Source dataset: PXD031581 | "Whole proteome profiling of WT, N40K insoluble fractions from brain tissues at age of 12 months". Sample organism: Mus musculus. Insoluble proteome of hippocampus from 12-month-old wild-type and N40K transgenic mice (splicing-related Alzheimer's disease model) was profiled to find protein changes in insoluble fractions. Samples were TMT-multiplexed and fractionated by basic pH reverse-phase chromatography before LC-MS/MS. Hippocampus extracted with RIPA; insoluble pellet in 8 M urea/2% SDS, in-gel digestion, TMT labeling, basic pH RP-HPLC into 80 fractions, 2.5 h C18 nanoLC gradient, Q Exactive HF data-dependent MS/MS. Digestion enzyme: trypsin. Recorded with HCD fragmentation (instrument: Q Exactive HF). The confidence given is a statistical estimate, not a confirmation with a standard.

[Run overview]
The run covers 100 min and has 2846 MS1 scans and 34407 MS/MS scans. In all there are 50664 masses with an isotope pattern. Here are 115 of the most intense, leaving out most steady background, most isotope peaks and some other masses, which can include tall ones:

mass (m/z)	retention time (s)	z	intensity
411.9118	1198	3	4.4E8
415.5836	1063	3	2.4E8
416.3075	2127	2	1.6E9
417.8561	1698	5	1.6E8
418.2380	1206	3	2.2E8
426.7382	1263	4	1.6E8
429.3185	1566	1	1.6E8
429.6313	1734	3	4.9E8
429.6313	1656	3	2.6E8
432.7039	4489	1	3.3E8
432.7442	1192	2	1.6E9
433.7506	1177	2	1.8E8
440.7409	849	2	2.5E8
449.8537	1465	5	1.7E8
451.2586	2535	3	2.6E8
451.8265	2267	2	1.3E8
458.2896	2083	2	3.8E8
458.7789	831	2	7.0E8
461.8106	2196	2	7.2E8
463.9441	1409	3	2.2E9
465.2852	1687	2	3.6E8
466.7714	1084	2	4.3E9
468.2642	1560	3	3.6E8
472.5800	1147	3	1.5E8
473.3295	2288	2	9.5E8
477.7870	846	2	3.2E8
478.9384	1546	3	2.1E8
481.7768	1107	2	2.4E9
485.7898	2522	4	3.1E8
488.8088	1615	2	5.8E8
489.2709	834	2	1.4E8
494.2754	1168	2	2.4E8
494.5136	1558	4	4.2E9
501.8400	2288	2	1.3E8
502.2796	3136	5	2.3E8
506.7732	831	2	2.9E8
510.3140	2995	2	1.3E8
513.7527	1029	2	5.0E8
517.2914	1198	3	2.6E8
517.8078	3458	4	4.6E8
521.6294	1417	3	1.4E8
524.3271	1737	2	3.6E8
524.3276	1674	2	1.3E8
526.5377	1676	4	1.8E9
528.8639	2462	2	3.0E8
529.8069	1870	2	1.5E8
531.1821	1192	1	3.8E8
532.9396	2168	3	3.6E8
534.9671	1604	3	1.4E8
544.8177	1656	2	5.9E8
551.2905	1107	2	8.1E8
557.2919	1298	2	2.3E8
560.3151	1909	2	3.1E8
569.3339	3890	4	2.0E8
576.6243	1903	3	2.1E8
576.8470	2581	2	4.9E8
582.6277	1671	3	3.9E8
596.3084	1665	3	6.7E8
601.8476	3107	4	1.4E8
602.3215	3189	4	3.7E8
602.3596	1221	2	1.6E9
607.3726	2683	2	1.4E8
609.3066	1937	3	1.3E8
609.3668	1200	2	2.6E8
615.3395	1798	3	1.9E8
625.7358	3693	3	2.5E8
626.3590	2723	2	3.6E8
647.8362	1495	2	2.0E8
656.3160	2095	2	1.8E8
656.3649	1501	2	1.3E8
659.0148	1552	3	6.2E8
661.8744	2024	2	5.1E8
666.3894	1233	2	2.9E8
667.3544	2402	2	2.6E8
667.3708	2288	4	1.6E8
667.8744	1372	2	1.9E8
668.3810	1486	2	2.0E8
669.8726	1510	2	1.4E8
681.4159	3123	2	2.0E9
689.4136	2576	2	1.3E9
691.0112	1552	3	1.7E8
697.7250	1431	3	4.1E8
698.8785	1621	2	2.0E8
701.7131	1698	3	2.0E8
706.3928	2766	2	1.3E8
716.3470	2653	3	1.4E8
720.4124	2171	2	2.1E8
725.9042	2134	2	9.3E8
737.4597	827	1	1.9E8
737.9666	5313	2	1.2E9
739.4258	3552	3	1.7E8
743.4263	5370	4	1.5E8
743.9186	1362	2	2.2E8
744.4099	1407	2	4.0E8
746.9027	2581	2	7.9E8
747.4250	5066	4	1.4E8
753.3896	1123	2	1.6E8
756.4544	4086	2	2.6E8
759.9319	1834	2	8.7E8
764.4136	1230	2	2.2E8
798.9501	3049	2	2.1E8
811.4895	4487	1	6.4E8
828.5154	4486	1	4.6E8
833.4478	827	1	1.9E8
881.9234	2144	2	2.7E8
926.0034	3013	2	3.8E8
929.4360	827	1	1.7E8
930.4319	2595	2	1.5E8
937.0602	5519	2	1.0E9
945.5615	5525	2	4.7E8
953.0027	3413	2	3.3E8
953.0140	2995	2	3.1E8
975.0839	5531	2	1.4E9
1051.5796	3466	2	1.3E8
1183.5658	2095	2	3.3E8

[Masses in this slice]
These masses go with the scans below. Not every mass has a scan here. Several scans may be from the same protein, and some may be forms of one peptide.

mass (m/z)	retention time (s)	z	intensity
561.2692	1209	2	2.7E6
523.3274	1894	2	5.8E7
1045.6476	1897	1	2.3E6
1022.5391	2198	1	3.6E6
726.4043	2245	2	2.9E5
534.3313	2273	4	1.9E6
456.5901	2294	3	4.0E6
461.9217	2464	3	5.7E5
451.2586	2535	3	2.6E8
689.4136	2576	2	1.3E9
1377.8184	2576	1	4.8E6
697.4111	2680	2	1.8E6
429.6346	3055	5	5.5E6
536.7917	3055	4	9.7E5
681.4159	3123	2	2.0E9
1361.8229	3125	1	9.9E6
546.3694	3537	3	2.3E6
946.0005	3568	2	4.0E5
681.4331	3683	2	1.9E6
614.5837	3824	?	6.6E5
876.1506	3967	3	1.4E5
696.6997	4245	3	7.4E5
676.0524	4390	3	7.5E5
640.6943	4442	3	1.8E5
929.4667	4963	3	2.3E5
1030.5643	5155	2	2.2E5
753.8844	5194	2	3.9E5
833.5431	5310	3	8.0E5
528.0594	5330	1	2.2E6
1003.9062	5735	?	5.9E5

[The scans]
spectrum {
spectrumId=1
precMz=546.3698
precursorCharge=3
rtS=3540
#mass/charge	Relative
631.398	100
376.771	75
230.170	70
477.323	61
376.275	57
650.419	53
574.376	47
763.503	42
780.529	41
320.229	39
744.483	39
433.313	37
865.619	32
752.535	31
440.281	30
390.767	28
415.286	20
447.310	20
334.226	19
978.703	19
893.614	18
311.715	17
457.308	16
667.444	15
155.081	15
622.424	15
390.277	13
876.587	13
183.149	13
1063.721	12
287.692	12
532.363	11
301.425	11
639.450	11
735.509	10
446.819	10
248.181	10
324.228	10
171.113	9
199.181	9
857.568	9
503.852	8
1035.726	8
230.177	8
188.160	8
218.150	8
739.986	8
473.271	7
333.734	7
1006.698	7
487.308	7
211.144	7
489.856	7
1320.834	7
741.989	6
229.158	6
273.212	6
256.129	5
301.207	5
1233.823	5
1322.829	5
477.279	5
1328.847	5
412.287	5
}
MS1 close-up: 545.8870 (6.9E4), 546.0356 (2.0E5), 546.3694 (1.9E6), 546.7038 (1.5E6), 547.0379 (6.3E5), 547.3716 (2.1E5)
Annotation:
mz,ion
376.28,y1
477.32,y2
574.38,y3
287.69,y3++
631.40,y4
744.48,y5
857.57,y6
301.21,b1
457.31,b2
229.16,b2++
667.44,b4
334.23,b4++
780.53,b5
390.77,b5++
893.61,b6
447.31,b6++
1006.70,b7
503.85,b7++
1063.72,b8
532.36,b8++
440.28,b2-NH3
650.42,b4-NH3
763.50,b5-NH3
876.59,b6-NH3
273.21,a1
639.45,a4
752.54,a5
865.62,a6
978.70,a7
1035.73,a8
155.08,internal-GP
171.11,internal-LG
183.15,internal-PI-CO
211.14,internal-PI
256.13,internal-GPT
324.23,internal-PII
230.17,intact tag
Candidates: {"(tmt)-ARPIIILGPTK(tmt)": "confident, 99%"}
Protein: Disks large homolog 4 (Dlg4, Q62108)

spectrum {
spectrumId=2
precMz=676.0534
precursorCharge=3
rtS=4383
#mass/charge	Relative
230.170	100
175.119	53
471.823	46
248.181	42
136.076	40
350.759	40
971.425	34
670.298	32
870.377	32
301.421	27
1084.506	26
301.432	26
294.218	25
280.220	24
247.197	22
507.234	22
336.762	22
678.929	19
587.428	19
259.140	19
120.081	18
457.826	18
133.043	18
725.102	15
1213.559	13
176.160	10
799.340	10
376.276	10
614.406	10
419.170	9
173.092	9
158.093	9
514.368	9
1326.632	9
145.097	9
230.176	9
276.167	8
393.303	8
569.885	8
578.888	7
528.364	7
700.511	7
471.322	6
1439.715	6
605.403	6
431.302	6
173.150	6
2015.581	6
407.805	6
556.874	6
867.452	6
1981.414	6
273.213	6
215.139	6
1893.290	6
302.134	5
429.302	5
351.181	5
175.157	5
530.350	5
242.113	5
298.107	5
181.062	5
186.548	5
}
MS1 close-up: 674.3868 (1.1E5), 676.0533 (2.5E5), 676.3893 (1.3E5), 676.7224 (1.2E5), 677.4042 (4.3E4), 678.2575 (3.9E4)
Annotation:
mz,ion
175.12,y1
276.17,y2
507.23,y4
670.30,y5
799.34,y6
870.38,y7
971.43,y8
1084.51,y9
1213.56,y10
1326.63,y11
1439.72,y12
587.43,b1
294.22,b1++
700.51,b2
350.76,b2++
471.82,b4++
528.36,b5++
578.89,b6++
614.41,b7++
678.93,b8++
158.09,y1-NH3
259.14,y2-NH3
419.17,y3-NH3
569.89,b6-H2O++
605.40,b7-H2O++
145.10,internal-TA-CO
173.09,internal-TA
215.14,internal-LT
302.13,internal-TAE
133.04,imm(C(cam))
136.08,imm(Y)
230.17,intact tag
Candidates: {"(tmt)-K(tmt)LIELTAEYAC(cam)TR": "confident, 99%"}
Protein: Complex I assembly factor ACAD9, mitochondrial (Acad9, Q8JZN5)

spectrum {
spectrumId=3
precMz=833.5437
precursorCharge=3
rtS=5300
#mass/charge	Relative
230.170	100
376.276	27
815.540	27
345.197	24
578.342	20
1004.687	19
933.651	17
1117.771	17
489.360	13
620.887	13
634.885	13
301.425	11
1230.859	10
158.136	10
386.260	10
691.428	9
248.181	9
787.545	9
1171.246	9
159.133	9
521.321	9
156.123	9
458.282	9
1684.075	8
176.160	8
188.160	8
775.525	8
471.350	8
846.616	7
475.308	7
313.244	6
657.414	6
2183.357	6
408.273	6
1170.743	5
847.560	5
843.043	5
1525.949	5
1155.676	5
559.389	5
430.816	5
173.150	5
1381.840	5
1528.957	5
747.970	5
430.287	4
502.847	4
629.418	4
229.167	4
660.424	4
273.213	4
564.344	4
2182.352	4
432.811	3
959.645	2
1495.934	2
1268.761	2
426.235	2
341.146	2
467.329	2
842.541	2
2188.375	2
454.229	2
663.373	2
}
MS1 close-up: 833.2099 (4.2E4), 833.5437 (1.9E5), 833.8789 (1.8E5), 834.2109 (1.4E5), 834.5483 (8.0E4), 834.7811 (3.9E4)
Annotation:
mz,ion
376.28,y1
489.36,y2
846.62,y3
933.65,y4
467.33,y4++
1004.69,y5
502.85,y5++
1117.77,y6
559.39,y6++
1230.86,y7
1684.08,y11
842.54,y11++
345.20,b1
458.28,b2
815.54,b3
408.27,b3++
521.32,b5++
1155.68,b6
578.34,b6++
1268.76,b7
634.89,b7++
1381.84,b8
691.43,b8++
747.97,b9++
471.35,y2-H2O
430.29,a2
787.55,a3
341.15,internal-PEN
454.23,internal-PENL
629.42,internal-LASK(tmt)
230.17,intact tag
Candidates: {"(tmt)-DLK(tmt)PENLLLASK(tmt)LK(tmt)": "confident, 99%"}
Protein: Calcium/calmodulin-dependent protein kinase type II subunit alpha (Camk2a, P11798)

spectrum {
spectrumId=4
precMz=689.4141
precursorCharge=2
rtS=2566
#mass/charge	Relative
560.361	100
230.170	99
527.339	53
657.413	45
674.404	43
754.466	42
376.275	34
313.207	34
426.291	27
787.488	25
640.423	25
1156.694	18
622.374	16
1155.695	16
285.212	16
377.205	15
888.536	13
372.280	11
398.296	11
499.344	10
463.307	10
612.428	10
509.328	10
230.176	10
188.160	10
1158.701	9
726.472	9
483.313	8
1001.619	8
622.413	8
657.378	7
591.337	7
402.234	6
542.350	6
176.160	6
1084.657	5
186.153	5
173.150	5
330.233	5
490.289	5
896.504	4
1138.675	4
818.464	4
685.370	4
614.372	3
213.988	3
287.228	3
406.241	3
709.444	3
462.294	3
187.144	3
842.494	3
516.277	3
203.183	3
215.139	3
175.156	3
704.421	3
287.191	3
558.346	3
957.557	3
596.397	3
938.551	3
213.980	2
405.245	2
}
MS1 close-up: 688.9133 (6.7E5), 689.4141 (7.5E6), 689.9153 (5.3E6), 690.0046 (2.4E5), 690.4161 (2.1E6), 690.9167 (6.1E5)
Annotation:
mz,ion
376.28,y1
463.31,y2
560.36,y3
674.40,y4
787.49,y5
888.54,y6
1001.62,y7
377.21,b1
490.29,b2
591.34,b3
704.42,b4
818.46,b5
542.35,y3-H2O
657.38,y4-NH3
426.29,b2-CH4SO
527.34,b3-CH4SO
640.42,b4-CH4SO
754.47,b5-CH4SO
938.55,b7-CH4SO
462.29,a2
657.41,precursor-CH4SO++
230.17,intact tag
Candidates: {"(tmt)-M(ox)LTINPSK(tmt)": "confident, 99%"}
Protein: Calcium/calmodulin-dependent protein kinase type II subunit alpha (Camk2a, P11798)

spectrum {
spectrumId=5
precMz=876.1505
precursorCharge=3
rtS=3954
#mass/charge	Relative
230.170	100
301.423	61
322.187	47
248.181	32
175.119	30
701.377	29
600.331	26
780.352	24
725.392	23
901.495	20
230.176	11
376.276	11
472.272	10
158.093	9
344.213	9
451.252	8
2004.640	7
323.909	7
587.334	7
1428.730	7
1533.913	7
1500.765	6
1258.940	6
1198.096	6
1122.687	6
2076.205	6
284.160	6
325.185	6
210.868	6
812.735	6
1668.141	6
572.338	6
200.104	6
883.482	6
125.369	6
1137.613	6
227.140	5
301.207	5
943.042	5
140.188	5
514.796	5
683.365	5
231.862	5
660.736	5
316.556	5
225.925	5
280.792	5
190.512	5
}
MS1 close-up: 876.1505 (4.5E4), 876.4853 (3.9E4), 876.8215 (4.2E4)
Annotation:
mz,ion
175.12,y1
780.35,y6
1137.61,y7
1428.73,y9
344.21,b1
472.27,b3
600.33,b4
701.38,b5
901.50,b7
158.09,y1-NH3
683.37,b5-H2O
883.48,b7-H2O
572.34,a4
230.17,intact tag
Candidates: {"(tmt)-NAGQTVTIIAQYK(tmt)PEEYSR": "confident, 99%"}
Protein: Disks large homolog 4 (Dlg4, Q62108)

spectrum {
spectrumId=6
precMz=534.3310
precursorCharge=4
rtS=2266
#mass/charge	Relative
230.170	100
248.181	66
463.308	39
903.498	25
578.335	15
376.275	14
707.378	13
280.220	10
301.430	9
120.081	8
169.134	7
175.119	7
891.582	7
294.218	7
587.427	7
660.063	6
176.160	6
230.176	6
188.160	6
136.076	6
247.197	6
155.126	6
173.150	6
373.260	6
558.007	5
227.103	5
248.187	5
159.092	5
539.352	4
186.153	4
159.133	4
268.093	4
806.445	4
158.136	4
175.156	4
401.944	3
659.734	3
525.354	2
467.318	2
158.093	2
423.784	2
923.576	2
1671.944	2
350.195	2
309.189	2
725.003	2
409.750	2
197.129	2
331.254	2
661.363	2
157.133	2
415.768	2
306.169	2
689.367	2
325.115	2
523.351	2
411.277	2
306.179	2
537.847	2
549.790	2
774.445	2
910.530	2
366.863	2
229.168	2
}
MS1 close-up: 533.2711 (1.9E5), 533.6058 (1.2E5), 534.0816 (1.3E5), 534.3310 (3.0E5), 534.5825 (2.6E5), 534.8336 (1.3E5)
Annotation:
mz,ion
376.28,y1
463.31,y2
578.34,y3
707.38,y4
806.45,y5
903.50,y6
774.45,y9++
587.43,b1
294.22,b1++
411.28,b4+++
558.01,b8+++
689.37,y4-H2O
159.09,imm(W)
230.17,intact tag
Candidates: {"(tmt)-K(tmt)WTK(tmt)PVEDSK(tmt)": "confident, 99%"}
Protein: NADH dehydrogenase (Ubiquinone) flavoprotein 3 (Ndufv3, Q91WP8)

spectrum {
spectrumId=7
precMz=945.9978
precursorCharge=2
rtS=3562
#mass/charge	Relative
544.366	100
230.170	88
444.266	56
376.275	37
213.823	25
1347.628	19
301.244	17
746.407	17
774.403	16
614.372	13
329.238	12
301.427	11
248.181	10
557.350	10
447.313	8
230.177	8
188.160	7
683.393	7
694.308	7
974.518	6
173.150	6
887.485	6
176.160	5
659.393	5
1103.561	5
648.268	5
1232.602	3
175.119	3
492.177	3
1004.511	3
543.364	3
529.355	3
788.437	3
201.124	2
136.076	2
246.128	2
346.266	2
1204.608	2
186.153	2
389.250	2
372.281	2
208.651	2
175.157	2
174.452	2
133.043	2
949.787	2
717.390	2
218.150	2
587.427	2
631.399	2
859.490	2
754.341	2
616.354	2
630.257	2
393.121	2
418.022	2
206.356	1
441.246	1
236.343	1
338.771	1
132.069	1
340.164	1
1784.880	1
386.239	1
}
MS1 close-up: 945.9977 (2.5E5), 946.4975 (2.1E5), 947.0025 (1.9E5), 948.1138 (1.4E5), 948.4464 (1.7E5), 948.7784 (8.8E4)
Annotation:
mz,ion
376.28,y1
447.31,y2
544.37,y3
659.39,y4
788.44,y5
1004.51,y7
329.24,b1
444.27,b2
557.35,b3
614.37,b4
774.40,b5
887.49,b6
974.52,b7
1103.56,b8
1232.60,b9
1347.63,b10
301.24,a1
529.36,a3
746.41,a5
859.49,a6
1204.61,a9
201.12,internal-IS
133.04,imm(C(cam))
230.17,intact tag
Candidates: {"(tmt)-VDLGC(cam)ISEEDPAK(tmt)": "confident, 99%"}
Protein: Spermatogenesis-associated protein 7 homolog (Spata7, Q80VP2)

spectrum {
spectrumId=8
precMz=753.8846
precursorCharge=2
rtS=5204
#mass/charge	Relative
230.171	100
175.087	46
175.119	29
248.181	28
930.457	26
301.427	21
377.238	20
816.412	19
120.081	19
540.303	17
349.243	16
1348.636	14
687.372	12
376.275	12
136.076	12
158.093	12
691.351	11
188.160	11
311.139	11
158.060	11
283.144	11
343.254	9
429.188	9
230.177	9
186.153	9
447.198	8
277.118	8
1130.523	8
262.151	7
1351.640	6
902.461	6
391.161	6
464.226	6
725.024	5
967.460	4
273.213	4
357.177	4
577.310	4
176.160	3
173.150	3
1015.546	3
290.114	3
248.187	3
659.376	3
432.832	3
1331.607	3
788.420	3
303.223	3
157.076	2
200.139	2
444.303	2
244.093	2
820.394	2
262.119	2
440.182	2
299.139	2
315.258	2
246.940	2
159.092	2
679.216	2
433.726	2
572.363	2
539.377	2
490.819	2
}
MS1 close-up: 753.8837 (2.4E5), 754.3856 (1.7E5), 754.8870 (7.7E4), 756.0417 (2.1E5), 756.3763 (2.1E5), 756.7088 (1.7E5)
Annotation:
mz,ion
175.12,y1
262.15,y2
464.23,y3
577.31,y4
691.35,y5
820.39,y6
967.46,y7
1130.52,y8
377.24,b1
540.30,b2
687.37,b3
816.41,b4
930.46,b5
158.09,y1-NH3
447.20,y3-NH3
349.24,a1
659.38,a3
788.42,a4
902.46,a5
357.18,internal-ENL
391.16,internal-FEN
440.18,internal-YFE
120.08,imm(F)
136.08,imm(Y)
159.09,imm(W)
230.17,intact tag
Candidates: {"(tmt)-FYFENLW(ox)SR": "probable, 90%"}
Protein: Calcium/calmodulin-dependent protein kinase type II subunit alpha (Camk2a, P11798)

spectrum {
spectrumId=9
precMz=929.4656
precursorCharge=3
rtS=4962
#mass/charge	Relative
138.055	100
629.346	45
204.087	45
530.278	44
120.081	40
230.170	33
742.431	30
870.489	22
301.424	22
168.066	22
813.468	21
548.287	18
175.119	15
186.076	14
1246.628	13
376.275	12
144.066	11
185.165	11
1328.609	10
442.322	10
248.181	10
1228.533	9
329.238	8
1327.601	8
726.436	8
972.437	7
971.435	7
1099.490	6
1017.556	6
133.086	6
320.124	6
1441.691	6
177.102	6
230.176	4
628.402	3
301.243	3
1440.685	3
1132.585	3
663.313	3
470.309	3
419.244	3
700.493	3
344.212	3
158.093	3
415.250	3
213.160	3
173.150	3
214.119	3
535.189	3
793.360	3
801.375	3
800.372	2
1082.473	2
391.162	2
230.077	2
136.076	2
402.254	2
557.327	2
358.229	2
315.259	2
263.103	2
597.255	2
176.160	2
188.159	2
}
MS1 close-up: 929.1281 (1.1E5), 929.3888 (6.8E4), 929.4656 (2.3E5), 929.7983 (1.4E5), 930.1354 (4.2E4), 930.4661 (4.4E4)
Annotation:
mz,ion
175.12,y1
419.24,y3
548.29,y4
663.31,y5
800.37,y6
971.44,y8
1099.49,y9
1228.53,y10
1327.60,y11
1440.69,y12
344.21,b1
415.25,b2
530.28,b3
629.35,b4
742.43,b5
813.47,b6
870.49,b7
1017.56,b8
1132.59,b9
1246.63,b11
158.09,y1-NH3
1082.47,y9-NH3
185.17,internal-VI-CO
213.16,internal-VI
214.12,internal-GGV
230.08,internal-DGG
263.10,internal-FD
320.12,internal-GFD
391.16,internal-AGFD
120.08,imm(F)
230.17,intact tag
801.38,y6 M+1
972.44,y8 M+1
1328.61,y11 M+1
1441.69,y12 M+1
Candidates: {"(tmt)-NADVIAGFDGGVIVEQGNHDELMR at M+1": "confident, 99%"}
Protein: ATP-dependent translocase ABCB1 (Abcb1a, P21447) (or a close relative)

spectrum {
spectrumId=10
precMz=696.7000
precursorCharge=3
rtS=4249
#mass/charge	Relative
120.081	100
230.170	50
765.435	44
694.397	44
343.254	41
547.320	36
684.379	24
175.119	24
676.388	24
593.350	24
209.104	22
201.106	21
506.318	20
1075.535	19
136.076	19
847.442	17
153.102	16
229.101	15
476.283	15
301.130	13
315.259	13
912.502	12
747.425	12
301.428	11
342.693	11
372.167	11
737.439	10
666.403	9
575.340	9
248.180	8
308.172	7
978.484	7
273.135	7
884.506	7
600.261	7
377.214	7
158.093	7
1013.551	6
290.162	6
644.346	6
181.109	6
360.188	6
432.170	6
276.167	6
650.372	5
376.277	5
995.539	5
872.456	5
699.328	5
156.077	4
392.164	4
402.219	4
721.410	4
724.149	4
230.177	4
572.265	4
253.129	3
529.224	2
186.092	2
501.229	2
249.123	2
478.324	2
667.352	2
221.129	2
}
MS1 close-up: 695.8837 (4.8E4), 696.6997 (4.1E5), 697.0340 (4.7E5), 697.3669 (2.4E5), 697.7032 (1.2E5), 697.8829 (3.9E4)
Annotation:
mz,ion
175.12,y1
276.17,y2
377.21,y3
476.28,y4
547.32,y5
684.38,y6
342.69,y6++
847.44,y7
978.48,y8
1075.54,y9
343.25,b1
506.32,b2
593.35,b3
694.40,b4
765.44,b5
912.50,b6
1013.55,b7
158.09,y1-NH3
360.19,y3-NH3
667.35,y6-NH3
575.34,b3-H2O
676.39,b4-H2O
747.43,b5-H2O
995.54,b7-H2O
315.26,a1
478.32,a2
666.40,a4
737.44,a5
884.51,a6
181.11,internal-HA-CO
201.11,internal-PM-CO
209.10,internal-HA
221.13,internal-FT-CO
229.10,internal-PM
249.12,internal-FT
273.14,internal-YH-CO
301.13,internal-YH
308.17,internal-HAV
372.17,internal-YHA
392.16,internal-PMY
432.17,internal-MYH
529.22,internal-PMYH
600.26,internal-PMYHA
699.33,internal-PMYHAV
120.08,imm(F)
136.08,imm(Y)
230.17,intact tag
Candidates: {"(tmt)-IYSTAFTPMYHAVTTR": "confident, 99%"}
Protein: Glutathione reductase, mitochondrial (Gsr, P47791)

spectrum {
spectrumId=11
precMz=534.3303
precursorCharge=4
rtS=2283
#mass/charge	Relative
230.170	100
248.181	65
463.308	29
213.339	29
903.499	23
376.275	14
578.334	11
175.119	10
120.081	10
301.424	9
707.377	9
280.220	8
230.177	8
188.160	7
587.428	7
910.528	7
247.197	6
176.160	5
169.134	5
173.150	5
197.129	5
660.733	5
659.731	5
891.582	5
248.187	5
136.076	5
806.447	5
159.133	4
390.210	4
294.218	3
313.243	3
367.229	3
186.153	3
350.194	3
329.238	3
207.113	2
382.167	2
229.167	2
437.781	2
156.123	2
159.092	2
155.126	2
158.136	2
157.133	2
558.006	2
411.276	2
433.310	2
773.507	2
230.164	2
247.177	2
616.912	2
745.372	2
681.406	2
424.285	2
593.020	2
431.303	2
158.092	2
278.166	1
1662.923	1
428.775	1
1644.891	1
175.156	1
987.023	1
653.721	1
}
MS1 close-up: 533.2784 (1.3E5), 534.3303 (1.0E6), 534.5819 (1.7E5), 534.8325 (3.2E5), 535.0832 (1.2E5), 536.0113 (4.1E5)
The same precursor as scan 6 and at about the same time. The peaks in common include scan 6's b4+++, b8+++, y1, y2, y3, y4, y5 and y6.
Annotation:
mz,ion
376.28,y1
463.31,y2
578.33,y3
707.38,y4
806.45,y5
903.50,y6
681.41,y8++
587.43,b1
294.22,b1++
773.51,b2
437.78,b3++
411.28,b4+++
558.01,b8+++
428.78,b3-H2O++
159.09,imm(W)
230.17,intact tag
Candidates: {"(tmt)-K(tmt)WTK(tmt)PVEDSK(tmt)": "confident, 99%"}
Protein: NADH dehydrogenase (Ubiquinone) flavoprotein 3 (Ndufv3, Q91WP8)

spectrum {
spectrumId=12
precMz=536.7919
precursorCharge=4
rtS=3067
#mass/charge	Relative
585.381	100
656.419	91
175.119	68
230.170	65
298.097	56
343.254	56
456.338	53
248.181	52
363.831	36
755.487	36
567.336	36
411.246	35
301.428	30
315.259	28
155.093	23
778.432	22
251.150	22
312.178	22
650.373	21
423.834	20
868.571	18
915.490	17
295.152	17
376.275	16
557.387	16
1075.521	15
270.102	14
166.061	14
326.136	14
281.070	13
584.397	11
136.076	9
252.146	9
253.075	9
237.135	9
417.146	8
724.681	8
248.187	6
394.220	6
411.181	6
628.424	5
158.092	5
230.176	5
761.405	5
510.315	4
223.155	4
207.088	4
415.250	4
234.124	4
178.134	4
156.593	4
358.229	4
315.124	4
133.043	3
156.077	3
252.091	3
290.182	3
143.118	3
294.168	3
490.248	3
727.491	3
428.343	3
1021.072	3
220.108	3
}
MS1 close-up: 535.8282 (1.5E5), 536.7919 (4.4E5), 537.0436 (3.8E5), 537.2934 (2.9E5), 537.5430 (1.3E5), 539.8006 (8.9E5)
Annotation:
mz,ion
175.12,y1
312.18,y2
156.59,y2++
411.25,y3
510.32,y4
567.34,y5
490.25,y8++
343.25,b1
456.34,b2
585.38,b3
656.42,b4
755.49,b5
868.57,b6
158.09,y1-NH3
294.17,y2-H2O
295.15,y2-NH3
394.22,y3-NH3
650.37,y6-CH4SO
778.43,y7-CH4SO
915.49,y8-CH4SO
1075.52,y9-CH4SO
315.26,a1
428.34,a2
557.39,a3
628.42,a4
727.49,a5
223.16,internal-LH-CO
237.14,internal-VH
251.15,internal-LH
270.10,internal-HC(cam)-CO
298.10,internal-HC(cam)
411.18,internal-LHC(cam)
133.04,imm(C(cam))
230.17,intact tag
Candidates: {"(tmt)-ILEAVLHC(cam)HQM(ox)GVVHR": "probable, 95%"}
Protein: Calcium/calmodulin-dependent protein kinase type II subunit alpha (Camk2a, P11798) (or a close relative)

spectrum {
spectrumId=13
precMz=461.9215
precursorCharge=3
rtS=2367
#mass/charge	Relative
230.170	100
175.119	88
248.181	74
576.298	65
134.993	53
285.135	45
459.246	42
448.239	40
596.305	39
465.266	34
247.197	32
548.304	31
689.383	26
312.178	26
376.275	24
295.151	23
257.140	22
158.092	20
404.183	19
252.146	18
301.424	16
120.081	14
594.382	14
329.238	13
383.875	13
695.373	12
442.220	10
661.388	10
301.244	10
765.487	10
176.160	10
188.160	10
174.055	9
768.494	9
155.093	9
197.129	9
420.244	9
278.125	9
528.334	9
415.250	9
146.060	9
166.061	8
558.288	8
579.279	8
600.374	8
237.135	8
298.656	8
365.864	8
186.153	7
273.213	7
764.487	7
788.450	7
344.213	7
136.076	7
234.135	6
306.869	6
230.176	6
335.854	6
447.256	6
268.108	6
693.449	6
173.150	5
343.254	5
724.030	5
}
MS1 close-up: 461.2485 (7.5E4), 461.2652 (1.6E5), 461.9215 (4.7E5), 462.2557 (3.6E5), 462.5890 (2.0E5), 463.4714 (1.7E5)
Annotation:
mz,ion
175.12,y1
312.18,y2
459.25,y3
596.31,y4
298.66,y4++
695.37,y5
448.24,b1
576.30,b2
689.38,b3
788.45,b4
158.09,y1-NH3
295.15,y2-NH3
442.22,y3-NH3
579.28,y4-NH3
558.29,b2-H2O
420.24,a1
548.30,a2
661.39,a3
237.14,internal-VH
257.14,internal-HF-CO
285.14,internal-HF
120.08,imm(F)
230.17,intact tag
Candidates: {"(tmt)-W(diox)QIVHFHR": "probable, 90%"}
Protein: Calcium/calmodulin-dependent protein kinase type II subunit alpha (Camk2a, P11798)

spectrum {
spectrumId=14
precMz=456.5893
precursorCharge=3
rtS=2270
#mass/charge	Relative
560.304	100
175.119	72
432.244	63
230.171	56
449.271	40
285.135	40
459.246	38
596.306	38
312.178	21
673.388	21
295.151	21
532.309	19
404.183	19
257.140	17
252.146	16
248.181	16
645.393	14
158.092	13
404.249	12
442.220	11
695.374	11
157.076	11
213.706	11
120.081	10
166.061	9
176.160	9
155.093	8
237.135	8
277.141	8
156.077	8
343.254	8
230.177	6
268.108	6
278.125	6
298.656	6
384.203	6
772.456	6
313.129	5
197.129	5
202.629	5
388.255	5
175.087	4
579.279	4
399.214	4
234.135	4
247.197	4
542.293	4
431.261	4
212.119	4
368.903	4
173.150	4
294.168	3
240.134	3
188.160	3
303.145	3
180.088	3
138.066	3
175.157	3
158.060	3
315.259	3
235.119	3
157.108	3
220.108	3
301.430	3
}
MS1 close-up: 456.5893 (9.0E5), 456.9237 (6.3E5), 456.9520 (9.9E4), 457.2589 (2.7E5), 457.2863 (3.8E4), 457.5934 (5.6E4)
Compared with scan 13, this peptide measures about 16.00 Da lighter. Recurring here: scan 13's y1, y2, y3, y4, y4++ and y5. Moved by the same mass: that scan's b1 to 432.24, b2 to 560.30, b3 to 673.39, b4 to 772.46.
Annotation:
mz,ion
175.12,y1
312.18,y2
459.25,y3
596.31,y4
298.66,y4++
695.37,y5
432.24,b1
560.30,b2
673.39,b3
772.46,b4
157.11,y1-H2O
158.09,y1-NH3
294.17,y2-H2O
295.15,y2-NH3
442.22,y3-NH3
579.28,y4-NH3
542.29,b2-H2O
404.25,a1
532.31,a2
645.39,a3
237.14,internal-VH
257.14,internal-HF-CO
285.14,internal-HF
384.20,internal-VHF
120.08,imm(F)
230.17,intact tag
Candidates: {"(tmt)-W(ox)QIVHFHR": "probable, 90%"}
Protein: Calcium/calmodulin-dependent protein kinase type II subunit alpha (Camk2a, P11798)

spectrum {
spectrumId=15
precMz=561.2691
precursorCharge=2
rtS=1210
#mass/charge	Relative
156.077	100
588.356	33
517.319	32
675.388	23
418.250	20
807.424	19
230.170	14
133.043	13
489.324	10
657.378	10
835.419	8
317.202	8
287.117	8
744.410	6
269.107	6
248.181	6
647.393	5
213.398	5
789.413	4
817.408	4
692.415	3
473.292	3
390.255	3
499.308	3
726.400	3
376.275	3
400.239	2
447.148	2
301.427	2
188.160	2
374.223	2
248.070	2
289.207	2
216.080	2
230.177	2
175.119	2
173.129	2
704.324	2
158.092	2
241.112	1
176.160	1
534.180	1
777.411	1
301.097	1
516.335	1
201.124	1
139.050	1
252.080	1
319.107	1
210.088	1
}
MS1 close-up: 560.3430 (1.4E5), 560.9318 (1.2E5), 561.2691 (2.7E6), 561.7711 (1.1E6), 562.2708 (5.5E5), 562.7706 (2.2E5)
Annotation:
mz,ion
156.08,y1
287.12,y2
447.15,y3
534.18,y4
317.20,b1
418.25,b2
517.32,b3
588.36,b4
675.39,b5
835.42,b6
269.11,y2-H2O
400.24,b2-H2O
499.31,b3-H2O
657.38,b5-H2O
817.41,b6-H2O
289.21,a1
390.26,a2
489.32,a3
647.39,a5
807.42,a6
173.13,internal-TV-CO
201.12,internal-TV
248.07,internal-SC(cam)
301.10,internal-ASC(cam)-H2O
319.11,internal-ASC(cam)
133.04,imm(C(cam))
230.17,intact tag
Candidates: {"(tmt)-STVASC(cam)MH": "confident, 99%"}
Protein: Calcium/calmodulin-dependent protein kinase type II subunit alpha (Camk2a, P11798)

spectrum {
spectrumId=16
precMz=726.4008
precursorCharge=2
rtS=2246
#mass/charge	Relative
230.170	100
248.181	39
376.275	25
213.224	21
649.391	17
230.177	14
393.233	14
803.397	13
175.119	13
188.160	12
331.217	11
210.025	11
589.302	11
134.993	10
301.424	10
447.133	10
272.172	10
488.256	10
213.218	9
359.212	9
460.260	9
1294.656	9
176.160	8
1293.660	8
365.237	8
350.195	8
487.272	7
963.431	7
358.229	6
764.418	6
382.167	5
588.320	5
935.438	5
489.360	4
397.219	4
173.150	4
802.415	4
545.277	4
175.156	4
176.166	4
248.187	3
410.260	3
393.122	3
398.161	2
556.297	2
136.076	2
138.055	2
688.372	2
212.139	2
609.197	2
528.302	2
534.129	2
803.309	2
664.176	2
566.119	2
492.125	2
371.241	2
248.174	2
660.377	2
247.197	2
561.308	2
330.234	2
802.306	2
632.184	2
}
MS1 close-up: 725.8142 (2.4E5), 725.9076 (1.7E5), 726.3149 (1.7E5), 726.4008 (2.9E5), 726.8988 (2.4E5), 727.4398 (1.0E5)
Annotation:
mz,ion
376.28,y1
489.36,y2
649.39,y3
764.42,y4
359.21,b1
488.26,b2
589.30,b3
688.37,b4
803.40,b5
963.43,b6
331.22,a1
460.26,a2
561.31,a3
660.38,a4
935.44,a6
230.17,intact tag
Candidates: {"(tmt)-Q(deam)ETVDC(cam)LK(tmt)": "likely, 80%"}
Protein: Calcium/calmodulin-dependent protein kinase type II subunit alpha (Camk2a, P11798) (or a close relative), if the peptide is right

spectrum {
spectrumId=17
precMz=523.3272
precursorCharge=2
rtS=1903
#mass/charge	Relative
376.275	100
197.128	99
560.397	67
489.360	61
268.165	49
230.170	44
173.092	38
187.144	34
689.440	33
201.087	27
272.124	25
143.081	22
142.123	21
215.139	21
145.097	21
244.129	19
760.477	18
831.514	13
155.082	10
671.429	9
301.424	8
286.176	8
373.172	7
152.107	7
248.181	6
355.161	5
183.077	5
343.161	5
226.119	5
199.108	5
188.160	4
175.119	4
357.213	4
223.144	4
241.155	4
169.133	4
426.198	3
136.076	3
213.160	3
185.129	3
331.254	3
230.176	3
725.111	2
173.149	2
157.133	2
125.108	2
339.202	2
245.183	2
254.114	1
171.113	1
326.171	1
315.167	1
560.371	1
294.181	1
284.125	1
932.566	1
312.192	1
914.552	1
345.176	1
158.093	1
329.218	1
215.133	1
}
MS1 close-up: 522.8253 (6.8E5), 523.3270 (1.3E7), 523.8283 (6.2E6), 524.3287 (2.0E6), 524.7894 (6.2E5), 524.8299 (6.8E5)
Annotation:
mz,ion
376.28,y1
489.36,y2
560.40,y3
689.44,y4
760.48,y5
831.51,y6
932.57,y7
215.14,b2
286.18,b3
357.21,b4
671.43,y4-H2O
914.55,y7-H2O
197.13,b2-H2O
268.17,b3-H2O
339.20,b4-H2O
187.14,a2
329.22,a4
143.08,internal-AA
145.10,internal-TA-CO
155.08,internal-TA-H2O
157.13,internal-AL-CO
173.09,internal-TA
183.08,internal-AE-H2O
185.13,internal-AL
201.09,internal-AE
226.12,internal-TAA-H2O
244.13,internal-TAA
254.11,internal-AAE-H2O
272.12,internal-AAE
343.16,internal-AAEA
373.17,internal-TAAE
230.17,intact tag
Candidates: {"ITAAEALK(tmt)": "confident, 99%"}
Protein: Calcium/calmodulin-dependent protein kinase type II subunit alpha (Camk2a, P11798)

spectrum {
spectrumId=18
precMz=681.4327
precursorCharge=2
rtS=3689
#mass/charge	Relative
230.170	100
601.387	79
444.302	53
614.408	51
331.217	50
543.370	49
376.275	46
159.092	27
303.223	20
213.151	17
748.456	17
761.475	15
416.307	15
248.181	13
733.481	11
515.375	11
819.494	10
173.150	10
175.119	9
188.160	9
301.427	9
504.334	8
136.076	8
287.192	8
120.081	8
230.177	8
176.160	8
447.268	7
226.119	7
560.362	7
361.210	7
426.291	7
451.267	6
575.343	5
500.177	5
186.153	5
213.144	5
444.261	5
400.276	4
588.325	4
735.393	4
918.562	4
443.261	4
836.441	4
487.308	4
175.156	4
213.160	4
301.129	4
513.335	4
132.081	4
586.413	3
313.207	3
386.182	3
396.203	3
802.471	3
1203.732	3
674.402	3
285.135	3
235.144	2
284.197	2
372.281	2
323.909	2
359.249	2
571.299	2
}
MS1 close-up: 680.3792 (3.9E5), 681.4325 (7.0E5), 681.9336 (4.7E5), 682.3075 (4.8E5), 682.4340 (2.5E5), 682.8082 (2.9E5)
Annotation:
mz,ion
376.28,y1
504.33,y2
601.39,y3
748.46,y4
819.49,y5
918.56,y6
331.22,b1
444.30,b2
543.37,b3
614.41,b4
761.48,b5
359.25,y1-NH3
487.31,y2-NH3
802.47,y5-NH3
451.27,y6-NH3++
426.29,b2-H2O
303.22,a1
416.31,a2
515.38,a3
586.41,a4
733.48,a5
213.16,internal-LV
226.12,internal-PQ
284.20,internal-LVA
120.08,imm(F)
230.17,intact tag
Candidates: {"(tmt)-TLVAFPQK(tmt)": "confident, 99%"}
Protein: NADH dehydrogenase (Ubiquinone) flavoprotein 3 (Ndufv3, Q91WP8)

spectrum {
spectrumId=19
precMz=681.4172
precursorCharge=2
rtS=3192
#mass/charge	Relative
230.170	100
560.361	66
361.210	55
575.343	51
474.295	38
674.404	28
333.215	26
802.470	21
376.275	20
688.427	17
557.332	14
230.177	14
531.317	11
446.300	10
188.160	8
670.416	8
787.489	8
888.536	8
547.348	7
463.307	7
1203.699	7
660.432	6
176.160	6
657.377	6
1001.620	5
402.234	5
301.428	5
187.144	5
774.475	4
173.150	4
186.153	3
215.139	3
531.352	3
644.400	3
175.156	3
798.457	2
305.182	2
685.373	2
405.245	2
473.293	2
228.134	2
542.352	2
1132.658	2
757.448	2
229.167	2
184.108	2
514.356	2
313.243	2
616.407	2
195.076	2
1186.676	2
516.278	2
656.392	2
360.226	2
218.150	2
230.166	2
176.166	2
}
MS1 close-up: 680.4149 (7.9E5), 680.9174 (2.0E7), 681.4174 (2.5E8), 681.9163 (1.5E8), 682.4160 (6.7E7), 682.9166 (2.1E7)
Compared with scan 4, the neutral mass is about 15.99 Da lighter. The peaks in common include that scan's y1, y2, y3, y4, y5, y6 and y7. Shifted by that mass: that scan's b1 to 361.21, b2 to 474.30, b3 to 575.34, b4 to 688.43, b5 to 802.47.
Annotation:
mz,ion
376.28,y1
463.31,y2
560.36,y3
674.40,y4
787.49,y5
888.54,y6
1001.62,y7
361.21,b1
474.30,b2
575.34,b3
688.43,b4
802.47,b5
542.35,y3-H2O
656.39,y4-H2O
657.38,y4-NH3
557.33,b3-H2O
670.42,b4-H2O
333.22,a1
446.30,a2
547.35,a3
660.43,a4
774.48,a5
187.14,internal-LT-CO
215.14,internal-LT
228.13,internal-IN
230.17,intact tag
Candidates: {"(tmt)-MLTINPSK(tmt)": "confident, 99%"}
Protein: Calcium/calmodulin-dependent protein kinase type II subunit alpha (Camk2a, P11798)

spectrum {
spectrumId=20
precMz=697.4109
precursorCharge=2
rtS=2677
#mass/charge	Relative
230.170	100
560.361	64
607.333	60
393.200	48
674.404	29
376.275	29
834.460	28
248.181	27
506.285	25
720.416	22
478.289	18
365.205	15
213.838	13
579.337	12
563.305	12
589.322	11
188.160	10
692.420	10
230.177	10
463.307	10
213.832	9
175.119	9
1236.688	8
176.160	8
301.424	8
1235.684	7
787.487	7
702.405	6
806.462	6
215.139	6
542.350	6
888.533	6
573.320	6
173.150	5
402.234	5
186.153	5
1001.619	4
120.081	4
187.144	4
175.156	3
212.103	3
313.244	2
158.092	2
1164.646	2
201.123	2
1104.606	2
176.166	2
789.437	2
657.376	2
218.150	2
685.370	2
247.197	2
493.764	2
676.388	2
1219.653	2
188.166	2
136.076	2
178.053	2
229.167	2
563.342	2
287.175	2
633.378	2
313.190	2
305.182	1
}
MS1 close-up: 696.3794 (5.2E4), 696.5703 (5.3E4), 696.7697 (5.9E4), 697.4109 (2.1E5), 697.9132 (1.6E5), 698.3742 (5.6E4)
Against scan 19, this peptide measures about 31.99 Da heavier. Recurring here: scan 19's y1, y2, y3, y4, y5, y6 and y7. Moved by the same mass: scan 19's b1 to 393.20, b2 to 506.29, b3 to 607.33, b4 to 720.42, b5 to 834.46.
Annotation:
mz,ion
376.28,y1
463.31,y2
560.36,y3
674.40,y4
787.49,y5
888.53,y6
1001.62,y7
393.20,b1
506.29,b2
607.33,b3
720.42,b4
834.46,b5
542.35,y3-H2O
657.38,y4-NH3
589.32,b3-H2O
702.41,b4-H2O
365.21,a1
478.29,a2
579.34,a3
692.42,a4
806.46,a5
187.14,internal-LT-CO
212.10,internal-NP
215.14,internal-LT
230.17,intact tag
Candidates: {"(tmt)-M(diox)LTINPSK(tmt)": "probable, 90%"}
Protein: Calcium/calmodulin-dependent protein kinase type II subunit alpha (Camk2a, P11798)

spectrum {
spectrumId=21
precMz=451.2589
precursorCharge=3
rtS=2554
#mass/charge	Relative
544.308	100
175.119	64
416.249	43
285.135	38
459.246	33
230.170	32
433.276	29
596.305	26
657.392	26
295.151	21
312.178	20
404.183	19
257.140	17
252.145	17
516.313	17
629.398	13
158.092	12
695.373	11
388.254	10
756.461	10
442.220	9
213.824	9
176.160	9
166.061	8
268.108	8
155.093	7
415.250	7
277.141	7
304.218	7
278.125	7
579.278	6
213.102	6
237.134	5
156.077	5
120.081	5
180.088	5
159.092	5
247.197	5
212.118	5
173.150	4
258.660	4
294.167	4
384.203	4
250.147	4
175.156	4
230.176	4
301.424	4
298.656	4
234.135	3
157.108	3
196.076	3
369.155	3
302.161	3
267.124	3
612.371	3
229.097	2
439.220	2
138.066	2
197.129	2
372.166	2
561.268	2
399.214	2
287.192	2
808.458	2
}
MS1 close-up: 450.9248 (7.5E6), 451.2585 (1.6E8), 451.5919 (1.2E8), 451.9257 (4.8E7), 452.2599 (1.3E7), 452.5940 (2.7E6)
Against scan 14, the neutral mass is about 15.99 Da lighter. Shared peaks include scan 14's y1, y2, y3, y4, y4++ and y5. Moved by the same mass: that scan's b1 to 416.25, b2 to 544.31, b3 to 657.39, b4 to 756.46.
Annotation:
mz,ion
175.12,y1
312.18,y2
459.25,y3
596.31,y4
298.66,y4++
695.37,y5
808.46,y6
416.25,b1
544.31,b2
657.39,b3
756.46,b4
157.11,y1-H2O
158.09,y1-NH3
294.17,y2-H2O
295.15,y2-NH3
442.22,y3-NH3
579.28,y4-NH3
388.25,a1
516.31,a2
629.40,a3
237.13,internal-VH
257.14,internal-HF-CO
285.14,internal-HF
384.20,internal-VHF
120.08,imm(F)
159.09,imm(W)
230.17,intact tag
Candidates: {"(tmt)-WQIVHFHR": "confident, 99%"}
Protein: Calcium/calmodulin-dependent protein kinase type II subunit alpha (Camk2a, P11798)

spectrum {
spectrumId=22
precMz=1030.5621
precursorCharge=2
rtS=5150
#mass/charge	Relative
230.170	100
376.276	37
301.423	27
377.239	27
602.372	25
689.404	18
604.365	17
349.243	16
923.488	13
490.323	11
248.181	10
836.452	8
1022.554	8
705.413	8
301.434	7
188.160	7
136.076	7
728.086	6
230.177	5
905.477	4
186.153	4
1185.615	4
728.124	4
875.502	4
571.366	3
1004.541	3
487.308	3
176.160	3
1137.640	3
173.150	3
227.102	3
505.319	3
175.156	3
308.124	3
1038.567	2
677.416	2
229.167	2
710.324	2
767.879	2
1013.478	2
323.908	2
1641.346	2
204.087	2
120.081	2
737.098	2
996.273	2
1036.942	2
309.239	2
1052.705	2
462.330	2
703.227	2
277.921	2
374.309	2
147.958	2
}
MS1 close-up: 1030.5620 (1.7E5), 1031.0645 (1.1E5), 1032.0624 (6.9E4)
Annotation:
mz,ion
376.28,y1
505.32,y2
602.37,y3
689.40,y4
875.50,y6
1038.57,y7
1137.64,y8
377.24,b1
490.32,b2
604.37,b3
705.41,b4
836.45,b5
923.49,b6
1022.55,b7
1185.62,b8
487.31,y2-H2O
905.48,b6-H2O
1004.54,b7-H2O
349.24,a1
462.33,a2
677.42,a4
227.10,internal-PE
120.08,imm(F)
136.08,imm(Y)
230.17,intact tag
Candidates: {"(tmt)-FLNTMSVYSVSPEK(tmt)": "confident, 99%"}
Protein: Lysophosphatidic acid phosphatase type 6 (Acp6, Q8BP40)

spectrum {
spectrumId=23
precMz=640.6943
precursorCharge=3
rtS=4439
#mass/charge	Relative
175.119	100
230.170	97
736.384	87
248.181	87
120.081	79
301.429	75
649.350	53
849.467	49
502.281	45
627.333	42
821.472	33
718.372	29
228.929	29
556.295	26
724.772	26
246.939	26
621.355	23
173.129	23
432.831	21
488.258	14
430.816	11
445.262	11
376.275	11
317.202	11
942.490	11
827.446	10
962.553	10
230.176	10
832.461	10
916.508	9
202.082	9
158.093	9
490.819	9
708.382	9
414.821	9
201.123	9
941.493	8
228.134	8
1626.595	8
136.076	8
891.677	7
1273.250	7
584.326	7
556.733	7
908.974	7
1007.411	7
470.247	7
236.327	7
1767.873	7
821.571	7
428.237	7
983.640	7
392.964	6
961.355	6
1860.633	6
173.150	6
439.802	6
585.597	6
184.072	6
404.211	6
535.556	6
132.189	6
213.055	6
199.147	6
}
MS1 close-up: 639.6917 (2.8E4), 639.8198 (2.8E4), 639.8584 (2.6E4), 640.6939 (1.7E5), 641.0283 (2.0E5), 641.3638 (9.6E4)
Annotation:
mz,ion
175.12,y1
317.20,b1
445.26,b2
502.28,b3
649.35,b4
736.38,b5
849.47,b6
962.55,b7
158.09,y1-NH3
556.30,y5-NH3
627.33,y6-NH3
827.45,y8-NH3
941.49,y9-NH3
428.24,b2-NH3
718.37,b5-H2O
621.36,a4
821.47,a6
173.13,internal-SL-CO
184.07,internal-NS-H2O
201.12,internal-SL
202.08,internal-NS
228.13,internal-LN
120.08,imm(F)
230.17,intact tag
Candidates: {"(tmt)-SQGFSLLNSLAGANRR": "confident, 99%"}
Protein: Alpha- and gamma-adaptin-binding protein p34 (Aagab, Q8R2R3)

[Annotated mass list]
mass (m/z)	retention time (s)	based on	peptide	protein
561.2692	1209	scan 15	(tmt)-STVASC(cam)MH	Camk2a
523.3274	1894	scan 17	ITAAEALK(tmt)	Camk2a
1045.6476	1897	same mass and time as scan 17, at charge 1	ITAAEALK(tmt)	Camk2a
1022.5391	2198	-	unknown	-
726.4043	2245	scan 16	(tmt)-Q(deam)ETVDC(cam)LK(tmt) (uncertain)	Camk2a (or a close relative), if the peptide is right
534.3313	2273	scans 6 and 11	(tmt)-K(tmt)WTK(tmt)PVEDSK(tmt)	Ndufv3
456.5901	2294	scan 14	(tmt)-W(ox)QIVHFHR	Camk2a
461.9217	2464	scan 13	(tmt)-W(diox)QIVHFHR	Camk2a
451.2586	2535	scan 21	(tmt)-WQIVHFHR	Camk2a
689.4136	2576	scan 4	(tmt)-M(ox)LTINPSK(tmt)	Camk2a
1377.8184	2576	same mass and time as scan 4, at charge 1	(tmt)-M(ox)LTINPSK(tmt)	Camk2a
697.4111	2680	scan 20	(tmt)-M(diox)LTINPSK(tmt)	Camk2a
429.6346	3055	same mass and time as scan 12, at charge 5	(tmt)-ILEAVLHC(cam)HQM(ox)GVVHR	Camk2a (or a close relative)
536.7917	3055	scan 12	(tmt)-ILEAVLHC(cam)HQM(ox)GVVHR	Camk2a (or a close relative)
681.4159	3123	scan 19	(tmt)-MLTINPSK(tmt)	Camk2a
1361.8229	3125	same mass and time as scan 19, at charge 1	(tmt)-MLTINPSK(tmt)	Camk2a
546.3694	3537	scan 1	(tmt)-ARPIIILGPTK(tmt)	Dlg4
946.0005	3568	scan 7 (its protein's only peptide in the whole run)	(tmt)-VDLGC(cam)ISEEDPAK(tmt)	Spata7 (rests on one peptide)
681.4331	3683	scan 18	(tmt)-TLVAFPQK(tmt)	Ndufv3
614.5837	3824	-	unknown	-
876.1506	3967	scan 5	(tmt)-NAGQTVTIIAQYK(tmt)PEEYSR	Dlg4
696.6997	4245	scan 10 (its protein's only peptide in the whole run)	(tmt)-IYSTAFTPMYHAVTTR	Gsr (rests on one peptide)
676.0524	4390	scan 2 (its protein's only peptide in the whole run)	(tmt)-K(tmt)LIELTAEYAC(cam)TR	Acad9 (rests on one peptide)
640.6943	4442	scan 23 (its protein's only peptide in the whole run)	(tmt)-SQGFSLLNSLAGANRR	Aagab (rests on one peptide)
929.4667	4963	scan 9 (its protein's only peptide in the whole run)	(tmt)-NADVIAGFDGGVIVEQGNHDELMR at M+1	Abcb1a (or a close relative) (rests on one peptide)
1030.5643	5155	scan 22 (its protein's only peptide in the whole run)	(tmt)-FLNTMSVYSVSPEK(tmt)	Acp6 (rests on one peptide)
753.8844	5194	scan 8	(tmt)-FYFENLW(ox)SR	Camk2a
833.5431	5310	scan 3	(tmt)-DLK(tmt)PENLLLASK(tmt)LK(tmt)	Camk2a
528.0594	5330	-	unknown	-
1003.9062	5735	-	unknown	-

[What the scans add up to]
- Scans 1 and 5: 2 peptides of Disks large homolog 4 (Dlg4, Q62108). These scans cover residues 381-399 and 534-544 of its 724 residues.
- Scans 3, 4, 8, 12, 13, 14, 15, 17, 19, 20 and 21: 7 peptides of Calcium/calmodulin-dependent protein kinase type II subunit alpha (Camk2a, P11798). These scans cover residues 119-148, 251-258, 260-267, 275-282, 397-405 and 462-469 of its 478 residues. 1 of the peptides could also come from a close relative. Scan 16 may belong here too.
- Scans 6, 11 and 18: 2 peptides of NADH dehydrogenase (Ubiquinone) flavoprotein 3 (Ndufv3, Q91WP8). These scans cover residues 120-127 and 232-241 of its 469 residues.